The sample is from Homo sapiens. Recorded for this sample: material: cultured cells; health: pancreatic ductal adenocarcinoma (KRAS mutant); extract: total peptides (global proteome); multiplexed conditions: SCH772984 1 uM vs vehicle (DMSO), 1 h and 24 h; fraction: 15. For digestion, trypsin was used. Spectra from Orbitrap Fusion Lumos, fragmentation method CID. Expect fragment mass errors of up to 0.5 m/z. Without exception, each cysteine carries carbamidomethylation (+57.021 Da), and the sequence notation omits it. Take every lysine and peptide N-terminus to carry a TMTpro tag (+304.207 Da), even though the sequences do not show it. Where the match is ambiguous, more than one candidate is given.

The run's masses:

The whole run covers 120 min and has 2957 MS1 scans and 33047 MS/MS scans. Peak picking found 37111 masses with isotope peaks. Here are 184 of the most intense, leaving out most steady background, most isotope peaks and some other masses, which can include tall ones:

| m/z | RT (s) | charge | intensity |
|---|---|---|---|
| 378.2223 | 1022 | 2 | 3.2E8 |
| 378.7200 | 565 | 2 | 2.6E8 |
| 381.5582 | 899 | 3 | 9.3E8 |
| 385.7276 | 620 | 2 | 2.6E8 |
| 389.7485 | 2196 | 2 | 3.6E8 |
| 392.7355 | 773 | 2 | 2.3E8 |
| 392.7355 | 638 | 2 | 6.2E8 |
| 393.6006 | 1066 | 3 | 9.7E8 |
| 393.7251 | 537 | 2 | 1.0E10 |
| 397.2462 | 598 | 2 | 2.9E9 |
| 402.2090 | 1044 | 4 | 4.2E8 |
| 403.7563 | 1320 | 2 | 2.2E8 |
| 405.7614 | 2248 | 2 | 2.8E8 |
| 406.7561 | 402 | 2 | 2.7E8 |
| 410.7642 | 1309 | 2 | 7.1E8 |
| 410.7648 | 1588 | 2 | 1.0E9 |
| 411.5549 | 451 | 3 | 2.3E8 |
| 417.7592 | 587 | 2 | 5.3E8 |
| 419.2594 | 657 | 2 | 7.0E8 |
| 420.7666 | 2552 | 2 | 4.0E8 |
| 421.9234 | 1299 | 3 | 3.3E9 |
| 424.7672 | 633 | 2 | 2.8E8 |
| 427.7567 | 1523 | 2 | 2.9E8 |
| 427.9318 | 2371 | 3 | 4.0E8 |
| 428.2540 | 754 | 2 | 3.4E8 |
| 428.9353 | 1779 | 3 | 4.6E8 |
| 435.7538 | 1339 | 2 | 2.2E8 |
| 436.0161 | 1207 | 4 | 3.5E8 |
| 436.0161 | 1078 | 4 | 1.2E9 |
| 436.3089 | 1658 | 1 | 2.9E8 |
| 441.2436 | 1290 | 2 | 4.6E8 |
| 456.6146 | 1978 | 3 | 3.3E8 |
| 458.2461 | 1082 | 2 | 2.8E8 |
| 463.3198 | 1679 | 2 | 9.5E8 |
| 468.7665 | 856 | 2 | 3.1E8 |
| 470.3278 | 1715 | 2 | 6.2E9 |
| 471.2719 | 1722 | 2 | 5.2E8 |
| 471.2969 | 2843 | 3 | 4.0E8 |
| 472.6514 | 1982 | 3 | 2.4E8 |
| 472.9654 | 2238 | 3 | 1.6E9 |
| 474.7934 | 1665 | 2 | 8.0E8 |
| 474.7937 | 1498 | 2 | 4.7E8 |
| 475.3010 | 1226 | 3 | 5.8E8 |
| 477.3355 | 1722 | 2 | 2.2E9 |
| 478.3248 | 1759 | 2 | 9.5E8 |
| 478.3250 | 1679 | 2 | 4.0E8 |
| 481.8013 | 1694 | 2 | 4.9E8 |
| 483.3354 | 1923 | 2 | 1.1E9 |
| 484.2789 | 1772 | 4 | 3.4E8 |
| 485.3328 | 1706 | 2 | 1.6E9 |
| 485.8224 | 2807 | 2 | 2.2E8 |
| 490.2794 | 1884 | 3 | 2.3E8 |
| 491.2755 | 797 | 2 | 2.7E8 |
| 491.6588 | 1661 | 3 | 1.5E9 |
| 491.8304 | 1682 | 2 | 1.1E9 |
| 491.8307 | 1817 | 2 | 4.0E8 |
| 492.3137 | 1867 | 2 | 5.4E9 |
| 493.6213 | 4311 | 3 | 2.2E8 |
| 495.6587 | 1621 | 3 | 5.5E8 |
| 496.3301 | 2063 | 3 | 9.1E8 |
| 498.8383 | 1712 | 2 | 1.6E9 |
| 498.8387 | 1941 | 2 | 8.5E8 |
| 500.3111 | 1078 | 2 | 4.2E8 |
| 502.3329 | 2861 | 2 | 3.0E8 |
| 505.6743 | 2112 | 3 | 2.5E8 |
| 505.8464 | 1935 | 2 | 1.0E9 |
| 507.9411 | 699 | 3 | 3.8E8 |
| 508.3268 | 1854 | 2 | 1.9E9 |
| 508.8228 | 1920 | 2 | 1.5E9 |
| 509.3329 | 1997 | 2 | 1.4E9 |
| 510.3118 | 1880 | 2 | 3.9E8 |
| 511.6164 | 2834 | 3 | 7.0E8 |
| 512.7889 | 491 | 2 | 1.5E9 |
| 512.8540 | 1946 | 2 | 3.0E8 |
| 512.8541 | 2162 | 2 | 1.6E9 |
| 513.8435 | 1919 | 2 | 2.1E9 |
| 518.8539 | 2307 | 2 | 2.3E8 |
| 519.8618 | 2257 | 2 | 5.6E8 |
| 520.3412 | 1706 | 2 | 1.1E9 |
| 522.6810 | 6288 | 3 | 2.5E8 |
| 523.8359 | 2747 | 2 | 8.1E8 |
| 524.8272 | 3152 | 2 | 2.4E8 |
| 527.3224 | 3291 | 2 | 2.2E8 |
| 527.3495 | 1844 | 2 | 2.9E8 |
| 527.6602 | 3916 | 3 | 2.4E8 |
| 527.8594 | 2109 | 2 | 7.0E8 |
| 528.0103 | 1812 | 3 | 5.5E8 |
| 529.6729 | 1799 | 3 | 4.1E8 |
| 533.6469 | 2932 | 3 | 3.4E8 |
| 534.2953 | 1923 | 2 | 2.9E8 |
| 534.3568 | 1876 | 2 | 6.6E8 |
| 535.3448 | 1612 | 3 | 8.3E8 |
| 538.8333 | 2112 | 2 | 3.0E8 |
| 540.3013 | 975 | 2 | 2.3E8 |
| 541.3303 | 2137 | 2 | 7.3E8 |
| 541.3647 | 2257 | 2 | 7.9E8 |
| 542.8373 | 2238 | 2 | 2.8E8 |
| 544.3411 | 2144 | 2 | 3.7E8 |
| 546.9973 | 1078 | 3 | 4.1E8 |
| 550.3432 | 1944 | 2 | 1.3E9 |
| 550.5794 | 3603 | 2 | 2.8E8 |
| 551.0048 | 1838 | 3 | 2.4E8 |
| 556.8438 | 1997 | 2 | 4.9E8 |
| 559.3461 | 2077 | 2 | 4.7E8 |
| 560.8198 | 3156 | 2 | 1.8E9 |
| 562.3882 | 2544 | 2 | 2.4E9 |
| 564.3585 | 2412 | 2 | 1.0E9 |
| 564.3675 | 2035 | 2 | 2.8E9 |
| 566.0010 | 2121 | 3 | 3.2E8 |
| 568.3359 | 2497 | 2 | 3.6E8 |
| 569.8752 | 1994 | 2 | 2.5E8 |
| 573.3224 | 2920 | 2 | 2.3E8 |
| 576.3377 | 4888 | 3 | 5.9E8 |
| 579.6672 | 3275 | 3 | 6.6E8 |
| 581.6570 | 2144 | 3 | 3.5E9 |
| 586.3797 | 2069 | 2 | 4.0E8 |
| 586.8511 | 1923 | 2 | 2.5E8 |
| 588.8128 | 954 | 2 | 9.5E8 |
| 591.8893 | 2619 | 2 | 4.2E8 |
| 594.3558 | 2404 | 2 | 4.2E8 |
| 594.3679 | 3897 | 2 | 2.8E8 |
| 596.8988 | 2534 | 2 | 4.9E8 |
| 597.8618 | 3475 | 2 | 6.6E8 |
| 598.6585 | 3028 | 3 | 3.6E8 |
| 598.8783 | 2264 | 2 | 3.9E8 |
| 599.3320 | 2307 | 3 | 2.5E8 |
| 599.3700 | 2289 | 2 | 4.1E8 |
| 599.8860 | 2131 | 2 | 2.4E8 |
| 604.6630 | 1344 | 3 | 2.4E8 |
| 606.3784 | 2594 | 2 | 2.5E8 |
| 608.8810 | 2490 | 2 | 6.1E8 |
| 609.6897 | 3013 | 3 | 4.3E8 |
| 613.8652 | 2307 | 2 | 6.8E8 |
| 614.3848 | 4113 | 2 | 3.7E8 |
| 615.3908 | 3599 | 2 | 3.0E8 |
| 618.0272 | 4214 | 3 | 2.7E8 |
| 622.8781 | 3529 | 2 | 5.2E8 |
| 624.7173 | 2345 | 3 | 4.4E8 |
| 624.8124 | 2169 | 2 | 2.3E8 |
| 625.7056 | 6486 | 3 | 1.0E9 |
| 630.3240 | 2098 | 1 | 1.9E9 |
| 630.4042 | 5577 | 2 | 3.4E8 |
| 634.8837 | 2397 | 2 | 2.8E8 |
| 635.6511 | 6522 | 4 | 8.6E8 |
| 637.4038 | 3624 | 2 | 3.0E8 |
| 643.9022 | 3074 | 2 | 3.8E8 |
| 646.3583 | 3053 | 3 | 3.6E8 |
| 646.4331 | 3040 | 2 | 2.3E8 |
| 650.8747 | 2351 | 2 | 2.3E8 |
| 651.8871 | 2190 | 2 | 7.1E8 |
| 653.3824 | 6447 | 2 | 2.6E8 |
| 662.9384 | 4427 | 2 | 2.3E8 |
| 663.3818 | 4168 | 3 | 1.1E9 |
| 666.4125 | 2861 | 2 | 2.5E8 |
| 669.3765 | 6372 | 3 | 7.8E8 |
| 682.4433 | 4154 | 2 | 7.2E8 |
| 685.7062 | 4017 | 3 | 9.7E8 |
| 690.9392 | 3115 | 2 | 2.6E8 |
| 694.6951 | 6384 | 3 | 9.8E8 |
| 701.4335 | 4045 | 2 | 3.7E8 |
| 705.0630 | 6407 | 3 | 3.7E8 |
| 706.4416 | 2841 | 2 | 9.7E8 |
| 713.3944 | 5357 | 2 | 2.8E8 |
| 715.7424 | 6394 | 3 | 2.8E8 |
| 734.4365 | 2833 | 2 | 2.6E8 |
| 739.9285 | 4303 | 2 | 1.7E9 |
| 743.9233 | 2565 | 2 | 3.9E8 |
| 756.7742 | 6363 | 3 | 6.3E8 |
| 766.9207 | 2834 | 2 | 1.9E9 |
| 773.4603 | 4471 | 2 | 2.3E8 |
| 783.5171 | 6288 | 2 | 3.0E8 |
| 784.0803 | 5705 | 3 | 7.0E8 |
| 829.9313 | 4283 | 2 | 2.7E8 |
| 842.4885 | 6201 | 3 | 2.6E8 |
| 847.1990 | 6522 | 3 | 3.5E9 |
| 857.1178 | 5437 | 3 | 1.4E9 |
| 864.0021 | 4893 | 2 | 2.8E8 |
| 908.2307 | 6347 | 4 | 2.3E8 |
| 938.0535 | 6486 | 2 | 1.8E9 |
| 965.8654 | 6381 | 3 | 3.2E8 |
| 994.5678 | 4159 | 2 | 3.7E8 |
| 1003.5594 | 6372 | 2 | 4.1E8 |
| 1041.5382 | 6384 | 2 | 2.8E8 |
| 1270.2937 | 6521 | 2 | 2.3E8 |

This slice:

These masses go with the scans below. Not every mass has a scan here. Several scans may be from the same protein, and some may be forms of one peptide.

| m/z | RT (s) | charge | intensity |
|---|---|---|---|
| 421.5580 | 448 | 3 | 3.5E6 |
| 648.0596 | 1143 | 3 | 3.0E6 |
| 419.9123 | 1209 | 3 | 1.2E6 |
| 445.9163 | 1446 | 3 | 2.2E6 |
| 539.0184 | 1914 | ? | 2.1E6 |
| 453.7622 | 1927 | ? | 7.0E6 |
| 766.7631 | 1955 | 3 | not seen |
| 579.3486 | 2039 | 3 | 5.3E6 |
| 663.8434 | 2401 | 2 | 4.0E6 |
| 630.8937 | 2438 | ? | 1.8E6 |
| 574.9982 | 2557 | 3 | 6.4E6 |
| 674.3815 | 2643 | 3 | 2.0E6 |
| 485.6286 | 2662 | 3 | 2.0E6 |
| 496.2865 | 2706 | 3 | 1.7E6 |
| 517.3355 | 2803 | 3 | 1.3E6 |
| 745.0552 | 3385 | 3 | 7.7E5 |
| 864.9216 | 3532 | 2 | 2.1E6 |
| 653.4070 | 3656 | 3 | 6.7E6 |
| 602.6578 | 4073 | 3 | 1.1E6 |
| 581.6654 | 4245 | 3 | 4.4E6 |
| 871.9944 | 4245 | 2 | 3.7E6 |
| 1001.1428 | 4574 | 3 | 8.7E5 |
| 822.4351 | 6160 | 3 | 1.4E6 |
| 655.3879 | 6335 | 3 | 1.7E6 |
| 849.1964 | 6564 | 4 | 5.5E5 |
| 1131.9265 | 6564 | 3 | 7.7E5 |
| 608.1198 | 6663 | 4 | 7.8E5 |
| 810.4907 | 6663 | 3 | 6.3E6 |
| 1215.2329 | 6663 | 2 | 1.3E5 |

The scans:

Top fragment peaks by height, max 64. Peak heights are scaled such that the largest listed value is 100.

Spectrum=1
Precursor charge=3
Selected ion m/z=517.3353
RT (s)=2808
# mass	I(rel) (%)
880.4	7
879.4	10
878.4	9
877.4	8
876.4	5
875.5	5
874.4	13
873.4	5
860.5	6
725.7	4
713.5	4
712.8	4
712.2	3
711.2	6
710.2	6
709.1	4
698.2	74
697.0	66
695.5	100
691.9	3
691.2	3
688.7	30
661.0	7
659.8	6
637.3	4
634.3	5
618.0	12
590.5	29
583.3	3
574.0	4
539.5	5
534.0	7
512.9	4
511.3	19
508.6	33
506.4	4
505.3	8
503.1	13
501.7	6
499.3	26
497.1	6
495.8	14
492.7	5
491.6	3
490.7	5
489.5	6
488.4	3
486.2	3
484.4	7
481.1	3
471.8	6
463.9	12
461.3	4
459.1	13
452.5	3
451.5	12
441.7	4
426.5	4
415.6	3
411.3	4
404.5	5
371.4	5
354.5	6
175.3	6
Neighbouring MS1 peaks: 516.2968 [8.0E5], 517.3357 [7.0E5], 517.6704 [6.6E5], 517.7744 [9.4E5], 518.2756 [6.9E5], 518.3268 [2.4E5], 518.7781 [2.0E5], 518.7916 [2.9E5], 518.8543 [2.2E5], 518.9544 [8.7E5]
Ion assignments:
* 175.3 = y1 +R
* 371.4 = y3 +PV
* 484.4 = y4 +I
* 459.1 = y5^2 +K
* 574.0 = y7^2 +TE
* 404.5 = b1 +V
* 505.3 = b2 +T
* 634.3 = b3 +E
* 590.5 = b5^2 +KI
* 688.7 = b7^2 +PV
* 511.3 = p-18^3
Peptide matches:
#1 VTEKIPVR (0.80)

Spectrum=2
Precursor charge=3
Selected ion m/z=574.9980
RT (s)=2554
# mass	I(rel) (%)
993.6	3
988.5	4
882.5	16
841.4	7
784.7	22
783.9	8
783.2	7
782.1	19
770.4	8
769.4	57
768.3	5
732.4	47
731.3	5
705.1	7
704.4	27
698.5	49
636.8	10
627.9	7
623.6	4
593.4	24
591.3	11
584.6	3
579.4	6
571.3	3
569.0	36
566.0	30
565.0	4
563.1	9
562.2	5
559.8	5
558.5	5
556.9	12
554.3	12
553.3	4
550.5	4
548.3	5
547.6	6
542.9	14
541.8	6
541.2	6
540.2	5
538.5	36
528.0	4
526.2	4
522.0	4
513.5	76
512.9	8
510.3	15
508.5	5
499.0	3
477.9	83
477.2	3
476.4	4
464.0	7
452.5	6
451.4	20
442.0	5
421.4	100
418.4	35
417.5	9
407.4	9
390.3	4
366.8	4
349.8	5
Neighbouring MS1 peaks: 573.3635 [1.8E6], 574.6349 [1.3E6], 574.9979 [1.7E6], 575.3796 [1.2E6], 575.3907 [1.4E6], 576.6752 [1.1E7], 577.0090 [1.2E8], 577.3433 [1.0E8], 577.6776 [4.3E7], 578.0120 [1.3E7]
Ion assignments:
* 451.4 = y1 +K
* 538.5 = y2 +S
* 698.5 = y3 +C
* 769.4 = y4 +A
* 882.5 = y5 +L
* 510.3 = y6^2 +H
* 591.3 = b3 +NTA
* 704.4 = b4 +L
* 421.4 = b5^2 +H
* 477.9 = b6^2 +L
* 513.5 = b7^2 +A
* 636.8 = b9^2 +CS
* 593.4 = b8^2 or y8-18^2
* 569.0 = p-18^3
* 452.5 = y1 isotope
* 770.4 = y4 isotope
Peptide matches:
#1 NTALHLACSK (0.99)

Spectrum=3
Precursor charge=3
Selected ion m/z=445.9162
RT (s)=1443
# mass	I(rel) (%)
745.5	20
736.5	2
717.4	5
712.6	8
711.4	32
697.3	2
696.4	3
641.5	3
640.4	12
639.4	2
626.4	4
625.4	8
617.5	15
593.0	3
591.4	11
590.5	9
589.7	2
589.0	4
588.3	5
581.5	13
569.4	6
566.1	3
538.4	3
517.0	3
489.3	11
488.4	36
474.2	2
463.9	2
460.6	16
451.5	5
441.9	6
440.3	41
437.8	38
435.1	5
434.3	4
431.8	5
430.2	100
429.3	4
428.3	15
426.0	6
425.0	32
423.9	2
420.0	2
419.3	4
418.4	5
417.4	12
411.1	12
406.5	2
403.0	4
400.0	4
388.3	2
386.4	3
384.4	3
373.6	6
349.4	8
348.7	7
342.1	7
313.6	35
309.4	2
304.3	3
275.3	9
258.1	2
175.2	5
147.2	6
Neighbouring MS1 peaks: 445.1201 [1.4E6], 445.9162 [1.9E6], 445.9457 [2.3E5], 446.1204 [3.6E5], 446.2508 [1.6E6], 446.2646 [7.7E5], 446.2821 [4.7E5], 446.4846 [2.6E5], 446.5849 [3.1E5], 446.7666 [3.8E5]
Ion assignments:
* 175.2 = y1 +R
* 417.4 = y3 +LE
* 488.4 = y4 +A
* 625.4 = y5 +H
* 313.6 = y5^2
* 696.4 = y6 +A
* 348.7 = y6^2
* 384.4 = y7^2 +A
* 569.4 = b2 +TY
* 640.4 = b3 +A
* 711.4 = b4 +A
* 425.0 = b5^2 +H
* 460.6 = b6^2 +A
* 581.5 = b8^2 +LE
* 440.3 = p-18^3
* 489.3 = y4 isotope
* 626.4 = y5 isotope
* 641.5 = b3 isotope
* 712.6 = b4 isotope
Peptide matches:
#1 TYAAHALER (0.99)

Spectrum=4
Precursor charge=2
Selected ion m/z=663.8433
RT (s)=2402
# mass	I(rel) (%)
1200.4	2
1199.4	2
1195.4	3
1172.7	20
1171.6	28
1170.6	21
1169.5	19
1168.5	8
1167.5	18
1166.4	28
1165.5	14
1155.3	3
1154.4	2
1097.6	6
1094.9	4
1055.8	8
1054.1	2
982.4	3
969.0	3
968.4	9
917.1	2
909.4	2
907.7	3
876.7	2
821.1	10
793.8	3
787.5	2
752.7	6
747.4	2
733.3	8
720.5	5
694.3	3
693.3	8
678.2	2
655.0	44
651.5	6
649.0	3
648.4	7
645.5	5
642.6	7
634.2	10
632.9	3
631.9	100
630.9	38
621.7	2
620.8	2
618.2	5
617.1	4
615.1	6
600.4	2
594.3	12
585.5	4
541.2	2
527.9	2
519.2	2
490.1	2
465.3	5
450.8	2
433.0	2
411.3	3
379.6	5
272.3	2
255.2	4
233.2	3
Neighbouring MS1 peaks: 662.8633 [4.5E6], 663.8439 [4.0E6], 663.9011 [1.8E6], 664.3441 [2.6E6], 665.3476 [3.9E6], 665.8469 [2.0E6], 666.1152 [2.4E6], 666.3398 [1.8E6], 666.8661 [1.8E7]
Ion assignments:
* 272.3 = y2 +PR
* 634.2 = y5 +QFS
* 733.3 = y6 +V
* 465.3 = b1 +C
* 594.3 = b2 +E
* 693.3 = b3 +V
* 821.1 = b4 +Q
* 968.4 = b5 +F
* 655.0 = p-18^2
* 694.3 = b3 isotope
Peptide matches:
#1 CEVQFSPR (0.99)

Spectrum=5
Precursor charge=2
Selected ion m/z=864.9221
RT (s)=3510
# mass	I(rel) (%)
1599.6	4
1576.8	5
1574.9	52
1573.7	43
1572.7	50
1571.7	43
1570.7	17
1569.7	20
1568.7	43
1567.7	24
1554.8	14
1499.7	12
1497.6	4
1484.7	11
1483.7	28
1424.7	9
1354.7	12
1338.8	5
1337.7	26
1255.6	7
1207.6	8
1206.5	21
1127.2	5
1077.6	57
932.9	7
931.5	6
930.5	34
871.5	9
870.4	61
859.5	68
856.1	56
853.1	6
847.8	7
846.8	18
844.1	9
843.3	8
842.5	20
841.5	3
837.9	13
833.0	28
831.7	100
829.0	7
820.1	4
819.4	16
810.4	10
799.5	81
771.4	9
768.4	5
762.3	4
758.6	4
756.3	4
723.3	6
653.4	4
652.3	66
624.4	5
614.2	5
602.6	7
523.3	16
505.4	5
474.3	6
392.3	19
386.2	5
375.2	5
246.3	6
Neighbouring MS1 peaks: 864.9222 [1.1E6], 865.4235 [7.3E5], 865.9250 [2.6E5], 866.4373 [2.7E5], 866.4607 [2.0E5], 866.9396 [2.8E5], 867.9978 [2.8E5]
Ion assignments:
* 246.3 = y2 +AR
* 375.2 = y3 +E
* 474.3 = y4 +V
* 762.3 = y6 +CQ
* 859.5 = y7 +P
* 930.5 = y8 +A
* 1077.6 = y9 +F
* 1206.5 = y10 +E
* 1337.7 = y11 +M
* 392.3 = b1 +S
* 523.3 = b2 +M
* 652.3 = b3 +E
* 799.5 = b4 +F
* 870.4 = b5 +A
* 1255.6 = b8 +PCQ
* 1354.7 = b9 +V
* 1483.7 = b10 +E
* 1554.8 = b11 +A
* 841.5 = y7-18
* 505.4 = b2-18
* 624.4 = a3
* 771.4 = a4
* 842.5 = a5
* 856.1 = p-18^2
* 653.4 = b3 isotope
* 871.5 = b5 isotope
* 931.5 = y8 isotope
* 1207.6 = y10 isotope
* 1338.8 = y11 isotope
* 1484.7 = b10 isotope
Peptide matches:
#1 SMEFAPCQVEAR (0.99)

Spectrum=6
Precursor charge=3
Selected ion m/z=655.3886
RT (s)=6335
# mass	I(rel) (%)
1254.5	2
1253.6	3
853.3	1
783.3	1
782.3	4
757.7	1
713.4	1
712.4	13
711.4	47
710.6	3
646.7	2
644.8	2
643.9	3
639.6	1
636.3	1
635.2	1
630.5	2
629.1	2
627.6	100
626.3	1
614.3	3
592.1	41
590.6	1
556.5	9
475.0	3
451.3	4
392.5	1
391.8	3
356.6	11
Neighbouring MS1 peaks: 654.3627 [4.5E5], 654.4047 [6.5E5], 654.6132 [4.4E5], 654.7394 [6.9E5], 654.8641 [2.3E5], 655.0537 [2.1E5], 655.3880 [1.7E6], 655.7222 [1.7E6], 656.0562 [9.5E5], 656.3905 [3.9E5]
Ion assignments:
* 451.3 = y1 +K
* 614.3 = y2 +Y
* 711.4 = y3 +P
* 356.6 = y3^2
* 782.3 = y4 +A
* 391.8 = y4^2
* 475.0 = b6^2
* 556.5 = b7^2 +Y
* 592.1 = b8^2 +A
* 1253.6 = b9 +A
* 627.6 = b9^2
* 712.4 = y3 isotope
* 783.3 = y4 isotope
* 1254.5 = b9 isotope
Peptide matches:
#1 IFQAALYAAPYK (0.99)

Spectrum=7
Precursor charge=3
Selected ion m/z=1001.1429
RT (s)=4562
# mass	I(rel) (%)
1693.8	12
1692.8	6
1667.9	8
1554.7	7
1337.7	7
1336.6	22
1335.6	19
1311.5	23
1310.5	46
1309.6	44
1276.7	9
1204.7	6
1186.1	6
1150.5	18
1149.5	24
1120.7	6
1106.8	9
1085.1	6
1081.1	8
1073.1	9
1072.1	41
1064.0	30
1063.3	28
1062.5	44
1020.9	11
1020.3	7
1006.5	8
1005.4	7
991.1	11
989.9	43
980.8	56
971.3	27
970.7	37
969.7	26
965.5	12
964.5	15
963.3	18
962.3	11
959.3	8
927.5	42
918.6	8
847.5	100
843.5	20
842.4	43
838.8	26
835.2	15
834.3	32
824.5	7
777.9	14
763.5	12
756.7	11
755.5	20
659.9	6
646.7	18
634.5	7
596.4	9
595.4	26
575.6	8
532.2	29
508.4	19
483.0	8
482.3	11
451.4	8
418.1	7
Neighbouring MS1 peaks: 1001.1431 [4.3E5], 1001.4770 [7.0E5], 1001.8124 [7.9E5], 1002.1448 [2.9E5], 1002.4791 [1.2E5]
Ion assignments:
* 451.4 = y1 +K
* 508.4 = y2 +G
* 595.4 = y3 +S
* 755.5 = y4 +C
* 842.4 = y5 +S
* 1005.4 = y6 +Y
* 1335.6 = y9 +DNT
* 1692.8 = y12 +PFI
* 970.7 = y14^2 +SC
* 1020.3 = y15^2 +V
* 634.5 = b3 +NSQ
* 482.3 = b6^2 +EAE
* 1062.5 = b7 +V
* 1149.5 = b8 +S
* 1309.6 = b9 +C
* 834.3 = b12^2 +PFI
* 824.5 = y5-18
* 989.9 = b15-18^2
* 596.4 = y3 isotope
* 756.7 = y4 isotope
* 843.5 = y5 isotope
* 1150.5 = b8 isotope
Peptide matches:
#1 NSQEAEVSCPFIDNTYSCSGK (0.99)

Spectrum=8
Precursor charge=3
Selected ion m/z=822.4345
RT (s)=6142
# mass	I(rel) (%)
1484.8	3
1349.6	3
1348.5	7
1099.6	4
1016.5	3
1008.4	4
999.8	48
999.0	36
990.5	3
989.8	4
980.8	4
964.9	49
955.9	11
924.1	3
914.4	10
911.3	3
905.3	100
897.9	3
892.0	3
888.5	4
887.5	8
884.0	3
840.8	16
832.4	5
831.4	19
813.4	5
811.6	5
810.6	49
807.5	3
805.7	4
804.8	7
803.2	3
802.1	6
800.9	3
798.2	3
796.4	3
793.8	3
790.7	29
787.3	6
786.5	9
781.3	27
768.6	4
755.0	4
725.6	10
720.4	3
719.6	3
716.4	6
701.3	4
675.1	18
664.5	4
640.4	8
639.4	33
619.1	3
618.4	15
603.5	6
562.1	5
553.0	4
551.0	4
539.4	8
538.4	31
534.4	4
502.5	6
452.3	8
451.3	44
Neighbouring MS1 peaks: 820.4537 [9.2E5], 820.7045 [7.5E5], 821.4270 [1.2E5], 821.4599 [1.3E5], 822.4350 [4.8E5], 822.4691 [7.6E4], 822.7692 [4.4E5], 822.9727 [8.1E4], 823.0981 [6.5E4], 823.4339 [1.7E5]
Ion assignments:
* 451.3 = y1 +K
* 538.4 = y2 +S
* 639.4 = y3 +T
* 786.5 = y4 +F
* 887.5 = y5 +T
* 1016.5 = y6 +E
* 675.1 = b10^2
* 725.6 = b11^2 +T
* 840.8 = b13^2 +ET
* 914.4 = b14^2 +F
* 964.9 = b15^2 +T
* 1099.6 = y7-18
* 716.4 = b11-18^2
* 831.4 = b13-18^2
* 905.3 = b14-18^2
* 999.0 = b16-18^2
* 618.4 = b9^2 or b3-17
* 781.3 = b12-18^2 or b12-17^2
* 452.3 = y1 isotope
* 539.4 = y2 isotope
* 640.4 = y3 isotope
* 787.3 = y4 isotope
* 888.5 = y5 isotope
Peptide matches:
#1 NSEGEATELITETFTSK (0.99)

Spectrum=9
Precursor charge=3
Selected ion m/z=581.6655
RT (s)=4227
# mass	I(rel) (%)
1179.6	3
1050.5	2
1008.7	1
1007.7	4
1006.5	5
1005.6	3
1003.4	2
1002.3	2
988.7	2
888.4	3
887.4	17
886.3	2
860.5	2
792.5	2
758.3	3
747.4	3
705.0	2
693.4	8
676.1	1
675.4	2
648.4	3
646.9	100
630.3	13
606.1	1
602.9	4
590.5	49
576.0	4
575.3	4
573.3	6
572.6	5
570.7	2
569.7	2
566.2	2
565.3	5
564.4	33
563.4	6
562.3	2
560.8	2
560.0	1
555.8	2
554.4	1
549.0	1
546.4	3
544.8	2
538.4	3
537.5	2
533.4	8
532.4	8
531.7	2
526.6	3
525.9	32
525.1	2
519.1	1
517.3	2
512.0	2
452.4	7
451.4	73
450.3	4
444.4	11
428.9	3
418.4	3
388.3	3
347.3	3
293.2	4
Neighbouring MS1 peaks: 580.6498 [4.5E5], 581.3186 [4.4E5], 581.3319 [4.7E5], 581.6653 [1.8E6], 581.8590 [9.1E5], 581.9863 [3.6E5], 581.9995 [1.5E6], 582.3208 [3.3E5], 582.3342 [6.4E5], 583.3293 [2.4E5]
Ion assignments:
* 451.4 = y1 +K
* 564.4 = y2 +L
* 693.4 = y3 +E
* 347.3 = y3^2
* 428.9 = y4^2 +Y
* 532.4 = b2 +NL
* 758.3 = b4 +PE
* 887.4 = b5 +E
* 444.4 = b5^2
* 1050.5 = b6 +Y
* 525.9 = b6^2
* 1179.6 = b7 +E
* 590.5 = b7^2
* 646.9 = b8^2 +L
* 546.4 = y2-18
* 452.4 = y1 isotope
* 565.3 = y2 isotope
* 888.4 = b5 isotope
Peptide matches:
#1 NLPEEYELK (0.99)

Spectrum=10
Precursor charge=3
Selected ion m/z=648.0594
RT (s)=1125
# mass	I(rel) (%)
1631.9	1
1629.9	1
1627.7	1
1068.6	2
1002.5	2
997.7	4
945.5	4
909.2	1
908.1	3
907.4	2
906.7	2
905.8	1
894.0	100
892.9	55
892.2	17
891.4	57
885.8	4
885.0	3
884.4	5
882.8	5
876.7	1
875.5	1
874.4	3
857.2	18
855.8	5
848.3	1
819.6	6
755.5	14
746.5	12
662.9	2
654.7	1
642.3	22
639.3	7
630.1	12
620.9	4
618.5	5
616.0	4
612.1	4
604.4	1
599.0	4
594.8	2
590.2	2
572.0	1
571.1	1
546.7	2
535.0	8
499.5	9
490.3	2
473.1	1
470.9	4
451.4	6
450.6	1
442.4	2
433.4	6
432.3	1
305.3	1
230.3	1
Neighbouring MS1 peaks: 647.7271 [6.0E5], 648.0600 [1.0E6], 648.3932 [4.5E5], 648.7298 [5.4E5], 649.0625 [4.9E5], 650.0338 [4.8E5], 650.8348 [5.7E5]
Ion assignments:
* 451.4 = y1 +K
* 470.9 = y3^2 +GK
* 997.7 = y4 +G
* 499.5 = y4^2
* 1068.6 = y5 +A
* 535.0 = y5^2
* 599.0 = y6^2 +Q
* 755.5 = y9^2 +GQQ
* 618.5 = b3 +QGQ
* 874.4 = b5 +QQ
* 945.5 = b6 +A
* 746.5 = b4 or b9^2
* 642.3 = p-18^3
* 875.5 = b5 isotope
Peptide matches:
#1 QGQQQAGGKK (0.99)

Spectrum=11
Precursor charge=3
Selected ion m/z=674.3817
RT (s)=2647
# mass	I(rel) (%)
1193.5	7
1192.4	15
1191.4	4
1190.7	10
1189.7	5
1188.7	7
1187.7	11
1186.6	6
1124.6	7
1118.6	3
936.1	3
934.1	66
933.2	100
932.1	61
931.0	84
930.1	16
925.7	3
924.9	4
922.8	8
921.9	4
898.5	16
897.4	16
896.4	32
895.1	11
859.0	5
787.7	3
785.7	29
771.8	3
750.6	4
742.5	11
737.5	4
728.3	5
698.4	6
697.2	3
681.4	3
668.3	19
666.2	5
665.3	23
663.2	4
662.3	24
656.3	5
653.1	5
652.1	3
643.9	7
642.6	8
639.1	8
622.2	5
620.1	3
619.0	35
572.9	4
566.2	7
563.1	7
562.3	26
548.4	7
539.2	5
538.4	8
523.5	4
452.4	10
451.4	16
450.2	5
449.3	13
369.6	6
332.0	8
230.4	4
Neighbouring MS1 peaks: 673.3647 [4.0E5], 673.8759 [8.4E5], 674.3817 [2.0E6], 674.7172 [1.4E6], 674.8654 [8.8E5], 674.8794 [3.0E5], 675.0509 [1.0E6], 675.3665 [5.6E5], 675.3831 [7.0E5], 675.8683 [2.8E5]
Ion assignments:
* 451.4 = y1 +K
* 538.4 = y2 +S
* 698.4 = y3 +C
* 1124.6 = y7
* 737.5 = b1 +K
* 449.3 = b2^2 +C
* 562.3 = b4^2 +PE
* 619.0 = b5^2 +L
* 662.3 = b6^2 +S
* 742.5 = b7^2 +C
* 681.4 = y3-17
* 785.7 = y4 or b8^2
Peptide matches:
#1 KCPELSCSK (0.99)

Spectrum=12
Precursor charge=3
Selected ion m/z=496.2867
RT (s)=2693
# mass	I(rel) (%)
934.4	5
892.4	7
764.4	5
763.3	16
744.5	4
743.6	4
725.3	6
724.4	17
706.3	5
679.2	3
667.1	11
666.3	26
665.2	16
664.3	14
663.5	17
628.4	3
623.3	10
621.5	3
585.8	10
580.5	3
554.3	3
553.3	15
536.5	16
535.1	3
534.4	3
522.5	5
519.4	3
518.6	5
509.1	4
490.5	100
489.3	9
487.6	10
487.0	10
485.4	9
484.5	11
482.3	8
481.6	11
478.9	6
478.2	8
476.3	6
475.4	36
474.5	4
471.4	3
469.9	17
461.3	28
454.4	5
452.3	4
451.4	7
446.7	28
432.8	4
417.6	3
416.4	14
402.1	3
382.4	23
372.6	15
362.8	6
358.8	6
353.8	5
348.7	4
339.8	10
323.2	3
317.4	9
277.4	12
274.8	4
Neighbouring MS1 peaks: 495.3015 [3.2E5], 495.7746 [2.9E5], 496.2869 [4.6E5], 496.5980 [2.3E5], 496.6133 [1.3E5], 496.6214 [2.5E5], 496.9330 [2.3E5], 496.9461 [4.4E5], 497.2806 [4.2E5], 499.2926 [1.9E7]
Ion assignments:
* 416.4 = y4
* 553.3 = y5 +H
* 277.4 = y5^2
* 666.3 = y6 +L
* 763.3 = y7 +P
* 382.4 = y7^2
* 432.8 = y8^2 +T
* 623.3 = b3 +FGN
* 724.4 = b4 +T
* 934.4 = b6 +PL
* 536.5 = b7^2 +H
* 585.8 = b8^2 +V
* 621.5 = b9^2 +A
* 490.5 = p-18^3
* 417.6 = y4 isotope
* 554.3 = y5 isotope
* 667.1 = y6 isotope
* 725.3 = b4 isotope
* 764.4 = y7 isotope
Peptide matches:
#1 FGNTPLHVAAR (0.99)

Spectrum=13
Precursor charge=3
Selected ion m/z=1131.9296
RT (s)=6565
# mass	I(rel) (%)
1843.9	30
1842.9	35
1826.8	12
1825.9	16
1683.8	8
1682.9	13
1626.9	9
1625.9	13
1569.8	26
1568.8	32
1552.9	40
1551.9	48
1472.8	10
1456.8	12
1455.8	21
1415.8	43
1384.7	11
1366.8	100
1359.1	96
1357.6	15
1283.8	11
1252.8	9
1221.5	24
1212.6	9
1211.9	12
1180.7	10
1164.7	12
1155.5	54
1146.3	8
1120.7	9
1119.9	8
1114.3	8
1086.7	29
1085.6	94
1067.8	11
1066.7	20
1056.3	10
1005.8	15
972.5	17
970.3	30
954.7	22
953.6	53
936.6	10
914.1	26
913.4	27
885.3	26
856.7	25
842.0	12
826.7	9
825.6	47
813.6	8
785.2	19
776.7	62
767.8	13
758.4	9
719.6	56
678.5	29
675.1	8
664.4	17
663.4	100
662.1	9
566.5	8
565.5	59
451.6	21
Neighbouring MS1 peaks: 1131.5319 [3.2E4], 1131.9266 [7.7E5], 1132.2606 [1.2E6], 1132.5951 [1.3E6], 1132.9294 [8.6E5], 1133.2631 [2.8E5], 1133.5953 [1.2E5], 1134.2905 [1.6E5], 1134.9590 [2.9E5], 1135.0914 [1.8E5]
Ion assignments:
* 565.5 = y2 +NK
* 678.5 = y3 +L
* 825.6 = y4 +F
* 953.6 = y5 +Q
* 1066.7 = y6 +I
* 1252.8 = y7 +W
* 1551.9 = y10 +PSD
* 776.7 = y10^2
* 856.7 = y11^2 +C
* 885.3 = y12^2 +G
* 1825.9 = y13 +G
* 970.3 = y14^2 +L
* 1005.8 = y15^2 +A
* 1056.3 = y16^2 +T
* 1211.9 = y19^2 +LPT
* 663.4 = b3 +ETQ
* 972.5 = b6 +PPD
* 1085.6 = b7 +L
* 1283.8 = b9 +PT
* 1384.7 = b10 +T
* 1455.8 = b11 +A
* 1568.8 = b12 +L
* 785.2 = b12^2
* 1625.9 = b13 +G
* 813.6 = b13^2
* 1682.9 = b14 +G
* 842.0 = b14^2
* 1842.9 = b15 +C
* 1221.5 = b20^2
* 1359.1 = b22^2 +QF
* 936.6 = y5-17
* 1146.3 = y18-18^2
* 913.4 = y13^2 or b15-18^2
* 1155.5 = y18^2 or b19-18^2
* 1164.7 = b19^2 or b8-18
* 566.5 = y2 isotope
* 664.4 = b3 isotope
* 826.7 = y4 isotope
* 954.7 = y5 isotope
* 1067.8 = y6 isotope
* 1086.7 = b7 isotope
* 1456.8 = b11 isotope
* 1552.9 = y10 isotope
* 1569.8 = b12 isotope
* 1626.9 = b13 isotope
* 1683.8 = b14 isotope
* 1826.8 = y13 isotope
* 1843.9 = b15 isotope
Peptide matches:
#1 ETQPPDLPTTALGGCPSDWIQFLNK (0.99)

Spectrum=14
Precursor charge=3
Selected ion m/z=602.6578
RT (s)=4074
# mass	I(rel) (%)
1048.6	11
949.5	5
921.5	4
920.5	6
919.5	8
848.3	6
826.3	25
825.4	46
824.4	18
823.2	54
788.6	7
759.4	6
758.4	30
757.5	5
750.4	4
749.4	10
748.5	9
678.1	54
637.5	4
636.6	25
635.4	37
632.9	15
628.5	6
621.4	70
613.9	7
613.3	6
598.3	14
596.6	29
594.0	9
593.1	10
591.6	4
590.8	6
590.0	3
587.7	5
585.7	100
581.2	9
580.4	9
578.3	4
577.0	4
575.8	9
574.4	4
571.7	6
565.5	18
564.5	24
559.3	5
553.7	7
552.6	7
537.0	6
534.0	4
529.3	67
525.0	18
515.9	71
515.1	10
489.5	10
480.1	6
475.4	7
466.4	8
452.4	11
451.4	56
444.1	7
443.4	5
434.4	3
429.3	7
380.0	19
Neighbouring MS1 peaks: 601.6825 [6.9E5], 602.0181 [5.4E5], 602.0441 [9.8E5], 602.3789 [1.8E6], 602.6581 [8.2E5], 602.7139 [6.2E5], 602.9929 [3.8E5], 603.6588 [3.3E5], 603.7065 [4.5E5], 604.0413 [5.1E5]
Ion assignments:
* 451.4 = y1 +K
* 598.3 = y2 +F
* 758.4 = y3 +C
* 380.0 = y3^2
* 480.1 = y5^2 +TV
* 529.3 = y6^2 +V
* 749.4 = b4
* 848.3 = b5 +V
* 949.5 = b6 +T
* 475.4 = b6^2
* 1048.6 = b7 +V
* 525.0 = b7^2
* 580.4 = y2-18
* 466.4 = b6-18^2
* 515.9 = b7-18^2
* 678.1 = b9^2 or y9-18^2
* 452.4 = y1 isotope
* 750.4 = b4 isotope
* 759.4 = y3 isotope
Peptide matches:
#1 EEGEVTVCFK (0.99)

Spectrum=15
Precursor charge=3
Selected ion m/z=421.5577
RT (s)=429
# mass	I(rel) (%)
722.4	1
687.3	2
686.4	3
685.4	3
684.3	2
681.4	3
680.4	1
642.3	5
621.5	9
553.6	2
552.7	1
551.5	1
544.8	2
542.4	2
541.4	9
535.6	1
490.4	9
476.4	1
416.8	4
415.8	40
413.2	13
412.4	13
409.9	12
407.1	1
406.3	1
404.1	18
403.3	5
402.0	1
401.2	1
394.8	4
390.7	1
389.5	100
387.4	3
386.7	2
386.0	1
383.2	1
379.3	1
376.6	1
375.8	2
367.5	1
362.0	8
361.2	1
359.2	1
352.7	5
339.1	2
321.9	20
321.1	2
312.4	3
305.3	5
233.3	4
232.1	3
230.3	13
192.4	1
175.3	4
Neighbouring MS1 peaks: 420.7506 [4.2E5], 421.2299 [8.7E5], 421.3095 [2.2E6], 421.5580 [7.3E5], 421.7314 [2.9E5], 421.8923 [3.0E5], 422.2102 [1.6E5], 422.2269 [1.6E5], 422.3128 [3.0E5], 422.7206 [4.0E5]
Ion assignments:
* 312.4 = y2 +HR
* 541.4 = y4 +QT
* 642.3 = y5 +T
* 321.9 = y5^2
* 387.4 = y6^2 +M
* 490.4 = b2 +GQ
* 621.5 = b3 +M
* 362.0 = b4^2 +T
* 415.8 = p-18^3
* 542.4 = y4 isotope
Peptide matches:
#1 GQMTQTHR (0.99)

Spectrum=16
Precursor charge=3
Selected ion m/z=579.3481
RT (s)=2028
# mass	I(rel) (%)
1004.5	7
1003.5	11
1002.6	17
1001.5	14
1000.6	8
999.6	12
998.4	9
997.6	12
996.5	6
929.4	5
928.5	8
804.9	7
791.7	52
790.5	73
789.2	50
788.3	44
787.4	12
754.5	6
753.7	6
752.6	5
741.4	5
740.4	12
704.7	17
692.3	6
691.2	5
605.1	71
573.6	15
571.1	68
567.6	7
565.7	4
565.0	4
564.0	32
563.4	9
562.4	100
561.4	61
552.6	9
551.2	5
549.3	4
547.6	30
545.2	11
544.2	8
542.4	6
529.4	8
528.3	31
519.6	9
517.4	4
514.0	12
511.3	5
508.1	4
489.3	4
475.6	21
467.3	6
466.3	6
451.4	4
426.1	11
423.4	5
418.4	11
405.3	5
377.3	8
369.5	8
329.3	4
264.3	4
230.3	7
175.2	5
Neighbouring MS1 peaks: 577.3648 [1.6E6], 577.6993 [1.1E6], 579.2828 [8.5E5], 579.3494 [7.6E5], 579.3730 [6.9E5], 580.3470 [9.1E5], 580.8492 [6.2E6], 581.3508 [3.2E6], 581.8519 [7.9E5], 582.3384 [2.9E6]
Ion assignments:
* 175.2 = y1 +R
* 329.3 = y3 +PG
* 528.3 = y5 +QA
* 787.4 = y8 +GSD
* 999.6 = y10 +LV
* 369.5 = b1^2 +K
* 426.1 = b2^2 +L
* 475.6 = b3^2 +V
* 547.6 = b5^2 +GS
* 605.1 = b6^2 +D
* 704.7 = b8^2 +QA
* 573.6 = p-18^3
* 529.4 = y5 isotope
* 1000.6 = y10 isotope
Peptide matches:
#1 KLVGSDQAPGR (0.99)

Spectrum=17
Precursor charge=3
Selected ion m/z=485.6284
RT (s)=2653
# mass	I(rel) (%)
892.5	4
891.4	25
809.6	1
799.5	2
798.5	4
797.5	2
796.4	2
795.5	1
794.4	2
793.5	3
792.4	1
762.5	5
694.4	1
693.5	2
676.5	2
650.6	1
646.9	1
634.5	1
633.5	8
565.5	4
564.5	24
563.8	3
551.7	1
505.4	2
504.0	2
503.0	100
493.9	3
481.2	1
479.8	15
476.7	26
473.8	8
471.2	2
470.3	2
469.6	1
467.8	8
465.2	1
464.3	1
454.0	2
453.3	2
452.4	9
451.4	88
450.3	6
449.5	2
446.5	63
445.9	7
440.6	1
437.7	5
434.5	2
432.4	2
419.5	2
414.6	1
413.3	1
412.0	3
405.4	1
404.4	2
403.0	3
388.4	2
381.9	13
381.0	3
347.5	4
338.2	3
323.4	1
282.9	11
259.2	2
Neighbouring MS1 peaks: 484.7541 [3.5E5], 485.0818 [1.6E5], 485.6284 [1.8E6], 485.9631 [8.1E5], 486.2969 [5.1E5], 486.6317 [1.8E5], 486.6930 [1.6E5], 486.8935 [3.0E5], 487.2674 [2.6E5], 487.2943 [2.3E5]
Ion assignments:
* 451.4 = y1 +K
* 564.5 = y2 +I
* 282.9 = y2^2
* 693.5 = y3 +E
* 412.0 = y4^2 +E
* 404.4 = b1 +V
* 633.5 = b3 +TQ
* 762.5 = b4 +E
* 381.9 = b4^2
* 891.4 = b5 +E
* 446.5 = b5^2
* 503.0 = b6^2 +I
* 493.9 = b6-18^2
* 479.8 = p-18^3
* 452.4 = y1 isotope
* 565.5 = y2 isotope
* 634.5 = b3 isotope
* 892.5 = b5 isotope
Peptide matches:
#1 VTQEEIK (0.80)

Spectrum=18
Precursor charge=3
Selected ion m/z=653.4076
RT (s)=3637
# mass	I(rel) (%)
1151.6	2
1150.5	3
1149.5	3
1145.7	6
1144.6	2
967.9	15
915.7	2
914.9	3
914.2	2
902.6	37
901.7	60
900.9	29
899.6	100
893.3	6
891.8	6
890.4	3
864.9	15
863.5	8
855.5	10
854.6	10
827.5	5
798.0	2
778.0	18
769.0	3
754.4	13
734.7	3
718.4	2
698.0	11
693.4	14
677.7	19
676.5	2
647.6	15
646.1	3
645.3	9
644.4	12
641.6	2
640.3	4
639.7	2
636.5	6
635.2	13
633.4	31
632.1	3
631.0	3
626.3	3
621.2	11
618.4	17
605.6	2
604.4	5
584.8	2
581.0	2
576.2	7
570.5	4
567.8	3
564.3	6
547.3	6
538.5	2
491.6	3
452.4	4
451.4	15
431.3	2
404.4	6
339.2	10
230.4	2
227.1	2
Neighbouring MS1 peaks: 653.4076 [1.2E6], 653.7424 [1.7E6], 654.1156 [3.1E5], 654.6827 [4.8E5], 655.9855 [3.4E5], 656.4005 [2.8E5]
Ion assignments:
* 451.4 = y1 +K
* 564.3 = y2 +L
* 693.4 = y3 +E
* 621.2 = y5^2 +KD
* 734.7 = y7^2 +IN
* 778.0 = y8^2 +S
* 404.4 = b1 +V
* 491.6 = b2 +S
* 604.4 = b3 +I
* 718.4 = b4 +N
* 576.2 = b5^2 +K
* 633.4 = b6^2 +D
* 698.0 = b7^2 +E
* 754.4 = b8^2 +L
* 647.6 = p-18^3
* 452.4 = y1 isotope
Peptide matches:
#1 VSINKDELK (0.99)

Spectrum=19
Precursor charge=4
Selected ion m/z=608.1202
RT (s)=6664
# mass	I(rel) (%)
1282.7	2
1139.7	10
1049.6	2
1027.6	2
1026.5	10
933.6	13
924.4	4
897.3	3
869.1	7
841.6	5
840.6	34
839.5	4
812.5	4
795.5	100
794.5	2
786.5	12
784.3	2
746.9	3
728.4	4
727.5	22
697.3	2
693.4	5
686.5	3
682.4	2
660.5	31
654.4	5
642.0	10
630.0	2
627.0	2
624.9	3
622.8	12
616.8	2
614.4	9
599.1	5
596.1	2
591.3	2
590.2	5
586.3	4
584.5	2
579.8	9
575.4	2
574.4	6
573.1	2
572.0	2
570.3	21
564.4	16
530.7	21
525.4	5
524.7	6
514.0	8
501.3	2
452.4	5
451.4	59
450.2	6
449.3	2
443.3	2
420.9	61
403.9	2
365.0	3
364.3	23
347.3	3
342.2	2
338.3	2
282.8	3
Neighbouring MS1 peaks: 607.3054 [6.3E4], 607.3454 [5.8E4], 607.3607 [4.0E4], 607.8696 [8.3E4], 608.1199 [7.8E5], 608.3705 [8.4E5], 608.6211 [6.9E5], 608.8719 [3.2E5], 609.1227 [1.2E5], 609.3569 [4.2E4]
Ion assignments:
* 451.4 = y1 +K
* 564.4 = y2 +L
* 282.8 = y2^2
* 693.4 = y3 +E
* 347.3 = y3^2
* 403.9 = y4^2 +L
* 574.4 = y7^2 +PPF
* 624.9 = y8^2 +T
* 682.4 = y9^2 +D
* 746.9 = y10^2 +E
* 795.5 = y11^2 +P
* 501.3 = b2 +PV
* 614.4 = b3 +I
* 727.5 = b4 +L
* 364.3 = b4^2
* 840.6 = b5 +L
* 420.9 = b5^2
* 1282.7 = b9
* 642.0 = b9^2
* 869.1 = b13^2
* 933.6 = b14^2 +E
* 786.5 = y11-18^2
* 586.3 = a3
* 452.4 = y1 isotope
* 728.4 = b4 isotope
* 841.6 = b5 isotope
Peptide matches:
#1 PVILLPEDTPPFLELK (0.99)

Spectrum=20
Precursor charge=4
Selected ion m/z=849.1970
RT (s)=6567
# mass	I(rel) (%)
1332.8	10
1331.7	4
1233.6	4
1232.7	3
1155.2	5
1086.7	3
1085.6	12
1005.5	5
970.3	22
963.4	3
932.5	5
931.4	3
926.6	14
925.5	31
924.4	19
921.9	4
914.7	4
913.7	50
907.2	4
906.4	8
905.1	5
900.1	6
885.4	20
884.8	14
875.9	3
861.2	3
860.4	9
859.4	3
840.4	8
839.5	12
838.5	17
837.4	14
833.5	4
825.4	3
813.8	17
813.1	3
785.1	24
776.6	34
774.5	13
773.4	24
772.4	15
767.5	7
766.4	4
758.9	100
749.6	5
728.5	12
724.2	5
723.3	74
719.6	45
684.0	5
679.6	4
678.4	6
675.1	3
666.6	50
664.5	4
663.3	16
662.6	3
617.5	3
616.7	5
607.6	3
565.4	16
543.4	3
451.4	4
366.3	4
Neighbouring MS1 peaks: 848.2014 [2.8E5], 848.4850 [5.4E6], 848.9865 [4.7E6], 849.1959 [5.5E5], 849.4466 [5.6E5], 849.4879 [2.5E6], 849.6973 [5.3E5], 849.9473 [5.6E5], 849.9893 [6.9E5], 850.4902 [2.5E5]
Same neutral mass as scan 13, in a different charge state and at about the same time. Shared peaks include scan 13's b7, b12^2, b13^2, y2, y3, y4, y12^2 and y14^2.
Ion assignments:
* 451.4 = y1 +K
* 565.4 = y2 +N
* 678.4 = y3 +L
* 825.4 = y4 +F
* 885.4 = y12^2
* 913.7 = y13^2 +G
* 970.3 = y14^2 +L
* 1155.2 = y18^2
* 663.3 = b3 +ETQ
* 1085.6 = b7
* 785.1 = b12^2
* 813.8 = b13^2 +G
* 664.5 = b3 isotope
* 679.6 = y3 isotope
* 1086.7 = b7 isotope
Peptide matches:
#1 ETQPPDLPTTALGGCPSDWIQFLNK (0.99)

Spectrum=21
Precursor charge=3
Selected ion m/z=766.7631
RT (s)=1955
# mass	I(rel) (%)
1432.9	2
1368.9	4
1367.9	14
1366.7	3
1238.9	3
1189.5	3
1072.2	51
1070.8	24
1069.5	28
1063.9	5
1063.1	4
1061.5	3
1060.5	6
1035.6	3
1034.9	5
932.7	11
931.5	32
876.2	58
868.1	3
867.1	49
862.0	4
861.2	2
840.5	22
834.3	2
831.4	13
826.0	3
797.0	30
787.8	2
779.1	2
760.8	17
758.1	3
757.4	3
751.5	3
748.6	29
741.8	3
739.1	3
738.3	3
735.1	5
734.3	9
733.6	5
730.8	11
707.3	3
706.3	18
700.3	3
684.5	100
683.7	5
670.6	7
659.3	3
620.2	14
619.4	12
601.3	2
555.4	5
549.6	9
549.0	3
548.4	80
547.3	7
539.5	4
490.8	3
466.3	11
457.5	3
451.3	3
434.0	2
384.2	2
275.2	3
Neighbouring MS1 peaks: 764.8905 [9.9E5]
Ion assignments:
* 451.3 = y1 +K
* 548.4 = y2 +P
* 619.4 = y3 +A
* 706.3 = y4 +S
* 931.5 = y6 +PQ
* 466.3 = y6^2
* 1060.5 = y7 +E
* 1189.5 = y8 +E
* 490.8 = b3^2 +KEN
* 555.4 = b4^2 +E
* 620.2 = b5^2 +E
* 1367.9 = b6 +E
* 684.5 = b6^2
* 797.0 = b8^2 +PQ
* 840.5 = b9^2 +S
* 876.2 = b10^2 +A
* 831.4 = b9-18^2
* 867.1 = b10-18^2
* 760.8 = p-18^3
* 707.3 = y4 isotope
* 932.7 = y6 isotope
* 1061.5 = y7 isotope
* 1368.9 = b6 isotope
Peptide matches:
#1 KENEEEPQSAPK (0.99)

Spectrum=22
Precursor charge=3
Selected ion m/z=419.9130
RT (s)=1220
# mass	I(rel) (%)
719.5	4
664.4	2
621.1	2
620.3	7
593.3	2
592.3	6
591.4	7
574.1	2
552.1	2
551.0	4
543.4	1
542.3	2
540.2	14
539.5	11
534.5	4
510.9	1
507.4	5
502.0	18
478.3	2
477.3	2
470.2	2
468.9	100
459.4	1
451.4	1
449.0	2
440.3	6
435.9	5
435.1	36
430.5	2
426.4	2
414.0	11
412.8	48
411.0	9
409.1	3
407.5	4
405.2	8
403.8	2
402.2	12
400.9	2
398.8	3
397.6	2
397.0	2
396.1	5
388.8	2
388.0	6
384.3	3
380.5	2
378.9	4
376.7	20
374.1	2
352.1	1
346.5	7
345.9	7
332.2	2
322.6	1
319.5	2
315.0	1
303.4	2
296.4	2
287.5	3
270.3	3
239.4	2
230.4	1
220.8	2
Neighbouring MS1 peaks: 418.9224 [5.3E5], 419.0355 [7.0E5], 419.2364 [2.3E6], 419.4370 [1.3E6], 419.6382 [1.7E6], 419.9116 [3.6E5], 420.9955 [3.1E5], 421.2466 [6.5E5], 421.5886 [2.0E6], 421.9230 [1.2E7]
Ion assignments:
* 440.3 = y3 +HQR
* 539.5 = y4 +V
* 270.3 = y4^2
* 376.7 = y6^2 +LV
* 507.4 = b2 +SD
* 719.5 = b4 +LV
Peptide matches:
#1 SDLVVHQR (0.90)

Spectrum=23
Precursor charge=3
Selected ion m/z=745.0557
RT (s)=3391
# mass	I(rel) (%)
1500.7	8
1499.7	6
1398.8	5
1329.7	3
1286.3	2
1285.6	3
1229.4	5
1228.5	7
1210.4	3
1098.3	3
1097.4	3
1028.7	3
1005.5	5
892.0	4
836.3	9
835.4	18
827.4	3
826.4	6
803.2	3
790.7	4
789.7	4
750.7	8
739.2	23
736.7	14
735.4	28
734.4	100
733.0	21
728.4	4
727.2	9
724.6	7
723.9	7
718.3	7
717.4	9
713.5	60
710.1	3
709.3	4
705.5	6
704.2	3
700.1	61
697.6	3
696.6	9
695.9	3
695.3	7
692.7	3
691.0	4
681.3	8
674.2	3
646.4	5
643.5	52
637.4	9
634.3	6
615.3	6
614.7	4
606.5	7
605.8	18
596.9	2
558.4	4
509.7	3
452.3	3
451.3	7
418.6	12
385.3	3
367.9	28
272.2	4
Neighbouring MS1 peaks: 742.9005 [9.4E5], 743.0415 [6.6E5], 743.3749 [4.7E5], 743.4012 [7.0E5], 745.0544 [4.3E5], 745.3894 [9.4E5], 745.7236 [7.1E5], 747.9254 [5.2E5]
Ion assignments:
* 451.3 = y1 +K
* 637.4 = y3 +GE
* 734.4 = y4 +P
* 367.9 = y4^2
* 835.4 = y5 +T
* 418.6 = y5^2
* 1005.5 = y7 +GL
* 826.4 = b5
* 558.4 = b8^2 +SDS
* 1228.5 = b9 +I
* 1285.6 = b10 +G
* 643.5 = b10^2
* 1398.8 = b11 +L
* 700.1 = b11^2
* 1499.7 = b12 +T
* 892.0 = b15^2 +PGE
* 717.4 = y4-17
* 1097.4 = b8-18
* 605.8 = b9-18^2
* 634.3 = b10-18^2
* 739.2 = p-18^3
* 452.3 = y1 isotope
* 735.4 = y4 isotope
* 836.3 = y5 isotope
* 1229.4 = b9 isotope
Peptide matches:
#1 GM[+15.9949]TSESDSIGLTPGEK (0.99)

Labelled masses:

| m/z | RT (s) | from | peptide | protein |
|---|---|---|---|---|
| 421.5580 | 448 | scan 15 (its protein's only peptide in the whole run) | GQMTQTHR | RNF169 (rests on one peptide) |
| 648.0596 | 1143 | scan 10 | QGQQQAGGKK | HNRNPU |
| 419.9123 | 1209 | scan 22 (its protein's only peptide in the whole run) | SDLVVHQR | ZNF672 (rests on one peptide) |
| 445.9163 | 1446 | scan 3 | TYAAHALER | CSE1L |
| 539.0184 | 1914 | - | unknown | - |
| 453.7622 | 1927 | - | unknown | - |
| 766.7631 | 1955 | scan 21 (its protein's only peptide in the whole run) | KENEEEPQSAPK | TCEAL1 (rests on one peptide) |
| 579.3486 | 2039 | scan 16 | KLVGSDQAPGR | RABL6 |
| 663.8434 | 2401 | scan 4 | CEVQFSPR | CRIM1 |
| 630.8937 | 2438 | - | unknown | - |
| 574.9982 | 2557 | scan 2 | NTALHLACSK | ANKRD52 (or a close relative) |
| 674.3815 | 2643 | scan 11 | KCPELSCSK | CRIM1 |
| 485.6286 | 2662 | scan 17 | VTQEEIK (uncertain) | SAP18, if the peptide is right |
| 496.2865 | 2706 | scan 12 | FGNTPLHVAAR | ANKRD52 |
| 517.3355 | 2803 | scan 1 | VTEKIPVR (uncertain) | HNRNPU, if the peptide is right |
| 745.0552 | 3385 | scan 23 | GM[+15.9949]TSESDSIGLTPGEK | MSH6 |
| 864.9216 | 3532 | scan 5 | SMEFAPCQVEAR | NUP210 |
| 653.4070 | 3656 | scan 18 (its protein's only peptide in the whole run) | VSINKDELK | NELFCD (rests on one peptide) |
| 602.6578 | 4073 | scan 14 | EEGEVTVCFK | DCTN4 |
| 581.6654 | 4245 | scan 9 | NLPEEYELK | MSH6 |
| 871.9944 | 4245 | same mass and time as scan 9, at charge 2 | NLPEEYELK | MSH6 |
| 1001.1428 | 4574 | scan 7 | NSQEAEVSCPFIDNTYSCSGK | RBCK1 |
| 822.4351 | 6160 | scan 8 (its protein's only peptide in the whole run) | NSEGEATELITETFTSK | ERCC3 (rests on one peptide) |
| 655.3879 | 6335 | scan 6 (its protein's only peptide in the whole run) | IFQAALYAAPYK | GLTP (rests on one peptide) |
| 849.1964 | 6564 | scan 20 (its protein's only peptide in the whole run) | ETQPPDLPTTALGGCPSDWIQFLNK | MRC2 (rests on one peptide) |
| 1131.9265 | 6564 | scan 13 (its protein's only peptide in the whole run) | ETQPPDLPTTALGGCPSDWIQFLNK | MRC2 (rests on one peptide) |
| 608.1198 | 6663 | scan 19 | PVILLPEDTPPFLELK | MSH6 |
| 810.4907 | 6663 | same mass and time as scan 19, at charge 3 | PVILLPEDTPPFLELK | MSH6 |
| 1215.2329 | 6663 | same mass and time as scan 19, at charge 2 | PVILLPEDTPPFLELK | MSH6 |

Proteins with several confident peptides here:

- Scans 2 and 12: 2 peptides of Serine/threonine-protein phosphatase 6 regulatory ankyrin repeat subunit C (ANKRD52, Q8NB46). These scans cover residues 338-348 and 926-935 of its 1076 residues. 1 of the peptides could also come from a close relative.
- Scans 4 and 11: 2 peptides of Cysteine-rich motor neuron 1 protein (CRIM1, Q9NZV1). These scans cover residues 179-186 and 566-574 of its 1036 residues.
- Scans 9, 19 and 23: 3 peptides of DNA mismatch repair protein Msh6 (MSH6, P52701). These scans cover residues 661-676, 989-997 and 1077-1092 of its 1360 residues.